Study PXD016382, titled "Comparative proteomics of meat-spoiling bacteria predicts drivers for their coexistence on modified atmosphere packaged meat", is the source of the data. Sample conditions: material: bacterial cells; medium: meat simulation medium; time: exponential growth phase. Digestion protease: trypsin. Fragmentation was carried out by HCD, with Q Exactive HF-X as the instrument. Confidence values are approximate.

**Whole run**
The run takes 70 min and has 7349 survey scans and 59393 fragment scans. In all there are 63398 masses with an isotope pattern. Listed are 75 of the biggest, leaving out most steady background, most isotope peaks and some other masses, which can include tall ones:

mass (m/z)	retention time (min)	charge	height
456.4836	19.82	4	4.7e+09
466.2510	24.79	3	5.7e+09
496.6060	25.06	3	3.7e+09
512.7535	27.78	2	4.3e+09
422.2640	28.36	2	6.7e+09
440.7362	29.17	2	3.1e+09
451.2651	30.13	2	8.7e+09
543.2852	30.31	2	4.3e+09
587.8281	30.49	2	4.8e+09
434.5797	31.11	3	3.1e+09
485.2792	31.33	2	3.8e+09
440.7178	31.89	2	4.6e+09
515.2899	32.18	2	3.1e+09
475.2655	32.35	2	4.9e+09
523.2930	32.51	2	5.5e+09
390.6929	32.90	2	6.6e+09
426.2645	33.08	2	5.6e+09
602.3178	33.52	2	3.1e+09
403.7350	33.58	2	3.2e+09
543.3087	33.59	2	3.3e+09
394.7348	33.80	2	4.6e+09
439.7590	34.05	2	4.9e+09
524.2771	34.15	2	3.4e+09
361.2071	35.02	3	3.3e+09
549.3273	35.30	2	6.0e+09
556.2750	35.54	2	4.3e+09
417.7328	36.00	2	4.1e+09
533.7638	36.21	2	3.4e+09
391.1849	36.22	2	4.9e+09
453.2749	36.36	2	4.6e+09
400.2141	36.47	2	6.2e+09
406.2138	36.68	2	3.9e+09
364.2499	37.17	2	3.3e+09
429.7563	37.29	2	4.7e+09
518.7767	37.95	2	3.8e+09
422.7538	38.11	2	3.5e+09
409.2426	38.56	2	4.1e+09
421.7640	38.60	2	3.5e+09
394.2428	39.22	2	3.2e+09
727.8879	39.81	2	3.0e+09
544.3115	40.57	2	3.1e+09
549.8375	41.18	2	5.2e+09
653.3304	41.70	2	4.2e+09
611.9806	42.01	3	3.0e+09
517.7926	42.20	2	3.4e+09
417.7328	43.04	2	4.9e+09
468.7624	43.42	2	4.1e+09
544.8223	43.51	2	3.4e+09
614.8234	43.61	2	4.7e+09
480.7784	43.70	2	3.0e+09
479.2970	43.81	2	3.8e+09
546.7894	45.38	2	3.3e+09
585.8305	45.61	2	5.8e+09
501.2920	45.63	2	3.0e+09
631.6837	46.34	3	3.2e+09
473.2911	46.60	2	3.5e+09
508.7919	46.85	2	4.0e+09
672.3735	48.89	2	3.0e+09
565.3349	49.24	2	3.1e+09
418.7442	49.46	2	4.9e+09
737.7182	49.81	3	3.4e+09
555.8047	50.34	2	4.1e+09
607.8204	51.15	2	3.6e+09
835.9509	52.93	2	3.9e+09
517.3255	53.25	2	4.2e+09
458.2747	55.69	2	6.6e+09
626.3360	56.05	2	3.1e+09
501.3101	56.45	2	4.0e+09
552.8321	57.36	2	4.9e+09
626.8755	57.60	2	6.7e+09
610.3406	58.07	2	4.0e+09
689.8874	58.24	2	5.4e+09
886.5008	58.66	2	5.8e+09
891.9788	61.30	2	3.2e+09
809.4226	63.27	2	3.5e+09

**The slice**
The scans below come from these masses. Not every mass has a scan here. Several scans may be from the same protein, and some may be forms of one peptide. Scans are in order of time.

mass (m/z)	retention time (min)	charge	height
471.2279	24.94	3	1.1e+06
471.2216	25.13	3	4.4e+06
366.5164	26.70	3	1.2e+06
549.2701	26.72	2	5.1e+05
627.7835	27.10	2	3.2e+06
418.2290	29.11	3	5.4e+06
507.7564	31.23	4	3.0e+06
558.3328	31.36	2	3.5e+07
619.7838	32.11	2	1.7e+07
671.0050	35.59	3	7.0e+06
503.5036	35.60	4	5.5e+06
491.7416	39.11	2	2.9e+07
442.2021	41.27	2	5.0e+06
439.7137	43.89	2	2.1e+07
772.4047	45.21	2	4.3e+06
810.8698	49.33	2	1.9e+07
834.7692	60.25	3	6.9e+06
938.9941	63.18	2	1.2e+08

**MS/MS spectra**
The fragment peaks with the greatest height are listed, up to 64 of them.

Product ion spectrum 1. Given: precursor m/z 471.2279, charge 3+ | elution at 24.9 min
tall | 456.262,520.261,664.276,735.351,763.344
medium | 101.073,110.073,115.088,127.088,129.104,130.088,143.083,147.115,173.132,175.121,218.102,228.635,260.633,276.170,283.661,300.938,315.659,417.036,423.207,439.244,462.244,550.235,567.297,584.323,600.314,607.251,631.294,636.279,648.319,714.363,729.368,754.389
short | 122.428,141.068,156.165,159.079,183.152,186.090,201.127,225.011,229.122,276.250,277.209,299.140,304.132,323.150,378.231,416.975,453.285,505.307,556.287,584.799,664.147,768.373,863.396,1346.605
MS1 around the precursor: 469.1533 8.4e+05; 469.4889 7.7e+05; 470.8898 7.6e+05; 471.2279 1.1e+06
Interpretation: RYDDGGVQPM[+15.9949]TR selected as M+1 - 99%
Protein: Pseudouridine synthase (C122C_0384, A0ABP2B2L6)
Peak assignments: 664.28 is b6; 520.26 is y4; 456.26 is y4-CH4SO; 735.35 is a7; 763.34 is b7; 101.07 is imm Q; 648.32 is y5; 260.63 is y4 2+; 584.32 is y5-CH4SO; 550.24 is b4; 631.29 is y5-NH3; 636.28 is a6; 218.10 is b3 2+; 175.12 is y1; 315.66 is y5-H2O 2+; 607.25 is b5; 423.21 is y3; 228.64 is y4-CH4SO 2+; 276.17 is y2; 304.13 is b5 2+

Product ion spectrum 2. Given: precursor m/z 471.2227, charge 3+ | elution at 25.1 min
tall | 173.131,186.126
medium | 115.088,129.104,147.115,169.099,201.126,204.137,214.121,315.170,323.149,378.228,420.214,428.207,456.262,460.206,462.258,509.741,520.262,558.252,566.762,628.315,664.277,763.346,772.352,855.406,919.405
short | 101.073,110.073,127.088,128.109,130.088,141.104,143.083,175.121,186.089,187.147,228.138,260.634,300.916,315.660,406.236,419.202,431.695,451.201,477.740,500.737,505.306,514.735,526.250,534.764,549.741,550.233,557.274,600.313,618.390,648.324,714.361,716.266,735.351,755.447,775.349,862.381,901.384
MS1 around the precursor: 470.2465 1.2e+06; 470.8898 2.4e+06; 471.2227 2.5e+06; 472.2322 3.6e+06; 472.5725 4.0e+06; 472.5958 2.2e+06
Interpretation: RYDDGGVQPM[+15.9949]TR selected as M+1 - 50%
Protein: Pseudouridine synthase (C122C_0384, A0ABP2B2L6), if the peptide is right
Peak assignments: 664.28 is b6; 520.26 is y4; 456.26 is y4-CH4SO; 763.35 is b7; 735.35 is a7; 101.07 is imm Q; 550.23 is b4; 648.32 is y5; 315.66 is y5-H2O 2+; 260.63 is y4 2+; 175.12 is y1

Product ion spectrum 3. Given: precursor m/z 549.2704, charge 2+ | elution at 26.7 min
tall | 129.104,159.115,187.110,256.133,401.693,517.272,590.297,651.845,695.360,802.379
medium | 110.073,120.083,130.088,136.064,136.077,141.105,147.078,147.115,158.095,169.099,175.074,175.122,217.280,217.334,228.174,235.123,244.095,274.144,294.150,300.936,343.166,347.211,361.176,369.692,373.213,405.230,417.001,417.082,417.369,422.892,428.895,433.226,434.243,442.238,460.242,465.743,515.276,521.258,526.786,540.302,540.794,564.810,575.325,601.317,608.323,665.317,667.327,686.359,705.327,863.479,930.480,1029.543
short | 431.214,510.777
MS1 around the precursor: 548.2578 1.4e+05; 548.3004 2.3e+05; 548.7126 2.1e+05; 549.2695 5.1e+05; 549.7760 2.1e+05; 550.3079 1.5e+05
Interpretation: [-17.0265]-QALHAYHM[+15.9949]K - 99%
Protein: Pseudouridine synthase (C122C_0384, A0ABP2B2L6)
Peak assignments: 802.38 is y6; 129.10 is y1-H2O; 517.27 is prec-CH4SO 2+; 401.69 is y6 2+; 110.07 is imm H; 433.23 is b4; 147.12 is y1; 369.69 is y6-CH4SO 2+; 405.23 is a4; 130.09 is y1-NH3; 601.32 is y5-CH4SO; 665.32 is y5; 294.15 is y2; 667.33 is b6; 136.08 is imm Y; 431.21 is y3

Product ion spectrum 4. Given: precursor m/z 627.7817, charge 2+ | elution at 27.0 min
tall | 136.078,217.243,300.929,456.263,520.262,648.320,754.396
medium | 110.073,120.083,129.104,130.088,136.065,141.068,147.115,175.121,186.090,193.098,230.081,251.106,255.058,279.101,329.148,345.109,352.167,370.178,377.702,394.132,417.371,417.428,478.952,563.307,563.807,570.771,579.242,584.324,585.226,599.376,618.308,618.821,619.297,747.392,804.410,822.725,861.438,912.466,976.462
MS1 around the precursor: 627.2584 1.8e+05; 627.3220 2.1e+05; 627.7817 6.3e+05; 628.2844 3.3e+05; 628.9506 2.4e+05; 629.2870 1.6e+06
Interpretation: YDDGGVQPM[+15.9949]TR - 99%
Protein: Pseudouridine synthase (C122C_0384, A0ABP2B2L6)
Peak assignments: 520.26 is y4; 136.08 is imm Y; 648.32 is y5; 456.26 is y4-CH4SO; 279.10 is b2; 976.46 is y9; 861.44 is y8; 584.32 is y5-CH4SO; 175.12 is y1; 251.11 is a2; 747.39 is y6; 912.47 is y9-CH4SO; 804.41 is y7; 230.08 is internal DGG; 345.11 is internal DDGG; 329.15 is internal DGGV; 394.13 is b3

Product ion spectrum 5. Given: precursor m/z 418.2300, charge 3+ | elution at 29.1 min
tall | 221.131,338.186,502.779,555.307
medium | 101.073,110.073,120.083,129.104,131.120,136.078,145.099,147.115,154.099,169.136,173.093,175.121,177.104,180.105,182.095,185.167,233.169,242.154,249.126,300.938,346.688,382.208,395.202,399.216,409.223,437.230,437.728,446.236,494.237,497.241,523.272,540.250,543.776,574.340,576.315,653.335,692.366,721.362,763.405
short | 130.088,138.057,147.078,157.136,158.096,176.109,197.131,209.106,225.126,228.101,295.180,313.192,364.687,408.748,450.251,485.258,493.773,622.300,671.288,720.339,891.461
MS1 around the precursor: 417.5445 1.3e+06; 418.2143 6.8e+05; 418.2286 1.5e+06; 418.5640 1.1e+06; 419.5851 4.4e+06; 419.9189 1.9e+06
Interpretation: TFLQAHGVSHR - 99%
Protein: Pseudouridine synthase (C122C_0384, A0ABP2B2L6)
Peak assignments: 221.13 is a2; 502.78 is y9 2+; 555.31 is y5; 763.41 is y7; 120.08 is imm F; 175.12 is y1; 437.73 is y8-NH3 2+; 346.69 is y6 2+; 692.37 is y6; 110.07 is imm H; 382.21 is y7 2+; 242.15 is internal LQ; 249.13 is b2; 101.07 is imm Q; 576.32 is y10 2+; 437.23 is y8-H2O 2+; 446.24 is y8 2+; 399.22 is y3; 313.19 is internal LQA; 891.46 is y8; 209.11 is internal AH; 450.25 is internal LQAH; 158.10 is y1-NH3; 493.77 is y9-H2O 2+

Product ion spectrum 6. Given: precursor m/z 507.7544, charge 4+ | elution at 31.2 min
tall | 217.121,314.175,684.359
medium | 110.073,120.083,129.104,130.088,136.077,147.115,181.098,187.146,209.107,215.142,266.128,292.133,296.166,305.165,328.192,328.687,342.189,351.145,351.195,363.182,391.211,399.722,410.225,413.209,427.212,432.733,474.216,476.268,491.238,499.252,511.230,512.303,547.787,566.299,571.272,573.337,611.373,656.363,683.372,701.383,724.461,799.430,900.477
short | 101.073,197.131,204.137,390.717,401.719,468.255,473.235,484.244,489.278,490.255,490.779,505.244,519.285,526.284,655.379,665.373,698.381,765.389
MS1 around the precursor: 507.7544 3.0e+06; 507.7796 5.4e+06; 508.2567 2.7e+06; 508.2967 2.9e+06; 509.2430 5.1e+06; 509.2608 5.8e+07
Interpretation: unknown

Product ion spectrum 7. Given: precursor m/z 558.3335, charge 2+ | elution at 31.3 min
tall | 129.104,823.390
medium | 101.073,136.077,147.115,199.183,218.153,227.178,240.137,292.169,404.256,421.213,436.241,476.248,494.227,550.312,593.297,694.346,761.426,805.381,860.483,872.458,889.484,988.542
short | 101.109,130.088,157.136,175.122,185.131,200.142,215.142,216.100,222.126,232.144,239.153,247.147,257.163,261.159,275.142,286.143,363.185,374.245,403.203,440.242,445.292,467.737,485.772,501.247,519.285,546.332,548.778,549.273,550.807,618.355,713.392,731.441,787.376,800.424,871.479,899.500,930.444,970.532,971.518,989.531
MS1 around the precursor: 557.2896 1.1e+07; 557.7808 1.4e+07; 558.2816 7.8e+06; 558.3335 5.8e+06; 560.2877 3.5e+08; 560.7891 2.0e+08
Interpretation: LIQSQTALNK - 99%
Protein: YaaL family protein (C122C_1513, A0A9Q3SVG4)
Peak assignments: 129.10 is y1-H2O; 199.18 is a2; 889.48 is y8; 761.43 is y7; 147.12 is y1; 872.46 is y8-NH3; 101.07 is imm Q; 436.24 is y8-H2O 2+; 227.18 is b2; 130.09 is y1-NH3; 261.16 is y2; 546.33 is y5; 871.48 is y8-H2O; 374.25 is y3; 101.11 is imm K
Probably mixed in: YKETVMMGR, charge 2, m/z 557.78; its peaks: 175.12 is y1; 232.14 is y2; 292.17 is b2; 363.19 is y3; 421.21 is b3; 494.23 is y4; 593.30 is y5; 694.35 is y6; 823.39 is y7

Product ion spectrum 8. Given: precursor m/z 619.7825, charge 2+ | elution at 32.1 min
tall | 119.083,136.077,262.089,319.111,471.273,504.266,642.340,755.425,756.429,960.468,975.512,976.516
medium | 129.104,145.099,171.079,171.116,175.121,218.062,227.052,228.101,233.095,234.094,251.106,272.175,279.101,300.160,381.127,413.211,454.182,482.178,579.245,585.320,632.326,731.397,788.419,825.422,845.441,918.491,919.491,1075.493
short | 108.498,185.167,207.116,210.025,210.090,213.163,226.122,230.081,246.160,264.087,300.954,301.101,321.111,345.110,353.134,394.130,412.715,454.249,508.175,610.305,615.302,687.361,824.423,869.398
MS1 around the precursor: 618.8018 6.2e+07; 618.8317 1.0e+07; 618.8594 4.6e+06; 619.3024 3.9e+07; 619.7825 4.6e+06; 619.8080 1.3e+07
Against scan 4, this peptide measures about 16.00 Da lighter. The peaks in common include that scan's b2, b3 and y1. Shifted by that mass: scan 4's y4 to 504.27, y5 to 632.33, y6 to 731.40, y7 to 788.42, y8 to 845.44.
Interpretation: YDDGGVQPMTR - 99%
Protein: Pseudouridine synthase (C122C_0384, A0ABP2B2L6)
Peak assignments: 136.08 is imm Y; 504.27 is y4; 960.47 is y9; 632.33 is y5; 845.44 is y8; 251.11 is a2; 279.10 is b2; 1075.49 is y10; 175.12 is y1; 788.42 is y7; 731.40 is y6; 230.08 is internal DGG; 615.30 is y5-NH3; 394.13 is b3; 345.11 is internal DDGG; 508.18 is b5

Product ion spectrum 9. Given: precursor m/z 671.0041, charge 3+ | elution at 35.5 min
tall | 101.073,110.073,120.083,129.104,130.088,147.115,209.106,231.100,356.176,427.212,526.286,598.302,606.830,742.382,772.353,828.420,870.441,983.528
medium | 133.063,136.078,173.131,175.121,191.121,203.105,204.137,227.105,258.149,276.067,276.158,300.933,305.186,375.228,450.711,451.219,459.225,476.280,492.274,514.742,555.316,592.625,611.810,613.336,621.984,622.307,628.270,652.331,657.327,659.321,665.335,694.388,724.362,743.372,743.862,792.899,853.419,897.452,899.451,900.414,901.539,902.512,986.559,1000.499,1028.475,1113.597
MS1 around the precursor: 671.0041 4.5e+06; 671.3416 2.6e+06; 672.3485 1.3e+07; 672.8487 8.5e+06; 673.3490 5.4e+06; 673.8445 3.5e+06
Interpretation: FAHAVMDQQLQEHTVEK - 99%
Protein: Pseudouridine synthase (C122C_0384, A0ABP2B2L6)
Peak assignments: 110.07 is imm H; 598.30 is y15 3+; 356.18 is b3; 427.21 is b4; 870.44 is y7; 147.12 is y1; 983.53 is y8; 101.07 is imm Q; 129.10 is y1-H2O; 526.29 is b5; 742.38 is y6; 209.11 is internal AH; 120.08 is imm F; 130.09 is y1-NH3; 772.35 is b7; 828.42 is y14 2+; 1028.48 is b9; 613.34 is y5; 258.15 is y2-H2O; 476.28 is y4; 853.42 is y7-NH3; 900.41 is b8; 276.16 is y2; 450.71 is b8 2+; 792.90 is y13 2+; 657.33 is b6; 514.74 is b9 2+; 611.81 is y10-NH3 2+; 665.34 is prec-NH3 3+; 375.23 is y3; 191.12 is a2; 621.98 is y16 3+

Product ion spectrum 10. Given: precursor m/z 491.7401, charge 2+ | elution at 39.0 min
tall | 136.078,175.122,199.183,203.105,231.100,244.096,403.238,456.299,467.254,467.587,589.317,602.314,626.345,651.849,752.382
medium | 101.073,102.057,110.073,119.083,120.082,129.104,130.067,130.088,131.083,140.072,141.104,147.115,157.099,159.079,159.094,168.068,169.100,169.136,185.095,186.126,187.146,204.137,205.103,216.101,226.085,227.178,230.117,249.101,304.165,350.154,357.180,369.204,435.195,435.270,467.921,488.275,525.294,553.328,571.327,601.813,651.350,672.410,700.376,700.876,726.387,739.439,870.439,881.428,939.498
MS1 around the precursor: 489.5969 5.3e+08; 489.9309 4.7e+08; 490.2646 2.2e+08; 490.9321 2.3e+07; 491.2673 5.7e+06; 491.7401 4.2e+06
Interpretation: TEYWVER - 99%
Protein: Pseudouridine synthase (C122C_0384, A0ABP2B2L6)
Peak assignments: 752.38 is y5; 203.11 is a2; 231.10 is b2; 589.32 is y4; 175.12 is y1; 136.08 is imm Y; 403.24 is y3; 159.09 is imm W; 304.17 is y2; 881.43 is y6; 102.06 is imm E

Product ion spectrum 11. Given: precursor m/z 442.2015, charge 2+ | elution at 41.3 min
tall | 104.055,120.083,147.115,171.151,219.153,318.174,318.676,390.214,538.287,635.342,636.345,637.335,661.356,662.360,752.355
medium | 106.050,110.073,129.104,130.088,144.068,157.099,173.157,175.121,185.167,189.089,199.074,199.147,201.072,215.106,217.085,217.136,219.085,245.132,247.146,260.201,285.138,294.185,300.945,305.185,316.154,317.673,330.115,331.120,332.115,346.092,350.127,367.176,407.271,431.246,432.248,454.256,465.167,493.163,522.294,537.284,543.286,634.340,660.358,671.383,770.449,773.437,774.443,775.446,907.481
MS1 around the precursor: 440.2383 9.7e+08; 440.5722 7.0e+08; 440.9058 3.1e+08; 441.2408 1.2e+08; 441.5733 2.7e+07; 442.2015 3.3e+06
Interpretation: MDDDFIK - 90%
Protein: Pseudouridine synthase (C122C_0384, A0ABP2B2L6)
Peak assignments: 120.08 is imm F; 104.06 is imm M; 752.36 is y6; 147.12 is y1; 129.10 is y1-H2O; 130.09 is y1-NH3; 260.20 is y2; 219.09 is a2; 522.29 is y4; 407.27 is y3

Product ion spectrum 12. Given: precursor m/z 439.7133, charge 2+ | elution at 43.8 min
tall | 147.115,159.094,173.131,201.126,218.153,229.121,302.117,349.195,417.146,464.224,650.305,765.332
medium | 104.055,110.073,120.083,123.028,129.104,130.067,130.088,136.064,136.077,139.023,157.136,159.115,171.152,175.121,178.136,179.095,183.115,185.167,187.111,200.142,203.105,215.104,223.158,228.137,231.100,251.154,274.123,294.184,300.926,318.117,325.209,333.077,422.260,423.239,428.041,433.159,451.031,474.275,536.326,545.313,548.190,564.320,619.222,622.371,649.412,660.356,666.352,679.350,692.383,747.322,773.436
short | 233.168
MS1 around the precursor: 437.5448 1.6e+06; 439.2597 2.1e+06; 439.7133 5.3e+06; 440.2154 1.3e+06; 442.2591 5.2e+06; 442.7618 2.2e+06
Interpretation: IDWDMAK - 99%
Protein: YaaL family protein (C122C_1513, A0A9Q3SVG4)
Peak assignments: 765.33 is y6; 650.31 is y5; 417.15 is internal DWD; 201.13 is a2; 349.20 is y3; 464.22 is y4; 218.15 is y2; 147.12 is y1; 159.09 is imm W; 229.12 is b2; 129.10 is y1-H2O; 130.09 is y1-NH3; 433.16 is internal WDM; 104.06 is imm M; 548.19 is internal DWDM; 200.14 is y2-H2O; 318.12 is internal DMA; 747.32 is y6-H2O

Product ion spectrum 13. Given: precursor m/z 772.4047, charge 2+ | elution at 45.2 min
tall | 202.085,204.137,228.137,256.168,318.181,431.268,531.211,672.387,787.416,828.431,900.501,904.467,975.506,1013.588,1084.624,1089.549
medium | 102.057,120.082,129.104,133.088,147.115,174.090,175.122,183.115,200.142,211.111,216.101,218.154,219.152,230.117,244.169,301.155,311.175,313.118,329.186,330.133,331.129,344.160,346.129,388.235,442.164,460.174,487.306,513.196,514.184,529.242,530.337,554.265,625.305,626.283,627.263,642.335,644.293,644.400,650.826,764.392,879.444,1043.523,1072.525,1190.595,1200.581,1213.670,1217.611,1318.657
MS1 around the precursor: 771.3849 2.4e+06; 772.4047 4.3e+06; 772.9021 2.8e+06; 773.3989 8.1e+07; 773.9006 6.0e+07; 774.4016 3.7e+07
Interpretation: NSEEALLDGQVNVR - 90%
Protein: YaaL family protein (C122C_1513, A0A9Q3SVG4)
Peak assignments: 900.50 is y8; 787.42 is y7; 672.39 is y6; 1013.59 is y9; 1084.62 is y10; 202.09 is b2; 531.21 is b5; 331.13 is b3; 1213.67 is y11; 175.12 is y1; 388.24 is y3; 460.17 is b4; 330.13 is internal EEA; 487.31 is y4; 644.29 is b6; 313.12 is b3-H2O; 514.18 is b5-NH3; 102.06 is imm E; 174.09 is a2; 513.20 is b5-H2O; 626.28 is b6-H2O; 346.13 is internal SEE; 442.16 is b4-H2O
Probably mixed in: INTQNAMENVINGK, charge 2, m/z 773.40; its peaks: 147.12 is y1; 204.14 is y2; 228.14 is b2; 318.18 is y3; 329.19 is b3; 431.27 is y4; 530.34 is y5; 904.47 is y8; 975.51 is y9; 1089.55 is y10; 1217.61 is y11; 1318.66 is y12

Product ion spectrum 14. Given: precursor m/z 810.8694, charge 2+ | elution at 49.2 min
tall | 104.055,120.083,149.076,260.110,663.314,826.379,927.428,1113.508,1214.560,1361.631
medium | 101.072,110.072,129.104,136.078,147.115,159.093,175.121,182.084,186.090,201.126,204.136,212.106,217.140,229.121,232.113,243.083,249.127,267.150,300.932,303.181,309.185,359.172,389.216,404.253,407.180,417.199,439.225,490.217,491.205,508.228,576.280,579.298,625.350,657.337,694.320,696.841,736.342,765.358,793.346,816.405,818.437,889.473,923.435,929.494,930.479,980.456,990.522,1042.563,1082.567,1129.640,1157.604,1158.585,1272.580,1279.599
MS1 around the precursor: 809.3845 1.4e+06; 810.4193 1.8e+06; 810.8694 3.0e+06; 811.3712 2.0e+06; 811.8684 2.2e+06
Interpretation: MQFTWTYSGSEQR - 99%
Protein: Pseudouridine synthase (C122C_0384, A0ABP2B2L6)
Peak assignments: 260.11 is b2; 927.43 is y8; 1361.63 is y11; 1113.51 is y9; 1214.56 is y10; 826.38 is y7; 104.06 is imm M; 663.31 is y6; 120.08 is imm F; 407.18 is b3; 136.08 is imm Y; 243.08 is b2-NH3; 576.28 is y5; 249.13 is internal FT; 303.18 is y2; 508.23 is b4; 159.09 is imm W; 175.12 is y1; 490.22 is b4-H2O; 736.34 is y12-H2O 2+; 101.07 is imm Q; 491.21 is b4-NH3; 232.11 is a2

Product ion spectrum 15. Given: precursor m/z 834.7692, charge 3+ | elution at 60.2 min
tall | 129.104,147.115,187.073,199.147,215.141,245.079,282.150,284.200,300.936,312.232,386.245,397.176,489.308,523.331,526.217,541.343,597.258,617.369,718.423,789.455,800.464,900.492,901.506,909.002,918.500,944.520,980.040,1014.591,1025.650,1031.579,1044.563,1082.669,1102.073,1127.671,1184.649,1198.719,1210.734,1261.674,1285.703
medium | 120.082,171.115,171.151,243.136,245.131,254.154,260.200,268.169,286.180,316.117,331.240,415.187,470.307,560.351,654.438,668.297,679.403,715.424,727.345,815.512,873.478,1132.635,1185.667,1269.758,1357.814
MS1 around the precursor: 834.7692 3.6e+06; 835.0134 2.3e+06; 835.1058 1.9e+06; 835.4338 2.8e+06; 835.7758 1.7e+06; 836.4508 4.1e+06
Interpretation: EGLDEAAANELKETLEATGASAALK - 75%
Peak assignments: 918.50 is y10; 789.46 is y9; 617.37 is y7; 718.42 is y8; 944.52 is y19 2+; 980.04 is y20 2+; 1102.07 is y22 2+; 187.07 is b2; 397.18 is b4-H2O; 597.26 is b6-H2O; 909.00 is y18 2+; 1031.58 is y11; 129.10 is y1-H2O; 526.22 is b5-H2O; 245.08 is internal DE; 489.31 is y5; 147.12 is y1; 215.14 is internal TL; 1044.56 is y21 2+; 1261.67 is y13; 900.49 is y10-H2O; 282.15 is b3-H2O; 243.14 is internal EL; 260.20 is y2; 316.12 is internal DEA; 873.48 is y17 2+; 727.35 is b14-H2O 2+; 1132.64 is y12; 415.19 is b4; 668.30 is b7-H2O; 171.12 is internal GL; 560.35 is y6; 331.24 is y3

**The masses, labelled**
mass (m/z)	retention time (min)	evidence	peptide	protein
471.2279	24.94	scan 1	RYDDGGVQPM[+15.9949]TR selected as M+1	Pseudouridine synthase (A0ABP2B2L6)
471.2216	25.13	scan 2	RYDDGGVQPM[+15.9949]TR selected as M+1 (only a guess)	Pseudouridine synthase (A0ABP2B2L6), if the peptide is right
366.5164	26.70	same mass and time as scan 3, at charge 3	[-17.0265]-QALHAYHM[+15.9949]K	Pseudouridine synthase (A0ABP2B2L6)
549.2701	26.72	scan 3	[-17.0265]-QALHAYHM[+15.9949]K	Pseudouridine synthase (A0ABP2B2L6)
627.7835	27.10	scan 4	YDDGGVQPM[+15.9949]TR	Pseudouridine synthase (A0ABP2B2L6)
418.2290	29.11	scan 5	TFLQAHGVSHR	Pseudouridine synthase (A0ABP2B2L6)
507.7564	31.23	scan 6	not assigned	-
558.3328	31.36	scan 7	LIQSQTALNK	YaaL family protein (A0A9Q3SVG4)
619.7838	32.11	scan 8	YDDGGVQPMTR	Pseudouridine synthase (A0ABP2B2L6)
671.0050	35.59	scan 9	FAHAVMDQQLQEHTVEK	Pseudouridine synthase (A0ABP2B2L6)
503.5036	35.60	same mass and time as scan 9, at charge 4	FAHAVMDQQLQEHTVEK	Pseudouridine synthase (A0ABP2B2L6)
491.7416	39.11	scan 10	TEYWVER	Pseudouridine synthase (A0ABP2B2L6)
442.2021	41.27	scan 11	MDDDFIK	Pseudouridine synthase (A0ABP2B2L6)
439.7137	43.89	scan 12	IDWDMAK	YaaL family protein (A0A9Q3SVG4)
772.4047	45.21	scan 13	NSEEALLDGQVNVR	YaaL family protein (A0A9Q3SVG4)
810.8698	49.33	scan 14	MQFTWTYSGSEQR	Pseudouridine synthase (A0ABP2B2L6)
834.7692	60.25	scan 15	EGLDEAAANELKETLEATGASAALK (uncertain)	-
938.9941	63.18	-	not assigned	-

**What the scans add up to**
- Scans 1, 3, 4, 5, 8, 9, 10, 11 and 14: 8 peptides of Pseudouridine synthase (C122C_0384, A0ABP2B2L6). These scans cover residues 1-13, 17-27, 148-164, 188-194, 206-224 and 265-273 of its 300 residues. Scan 2 may belong here too.
- Scans 7, 12 and 13: 3 peptides of YaaL family protein (C122C_1513, A0A9Q3SVG4). These scans cover residues 27-57 of its 88 residues.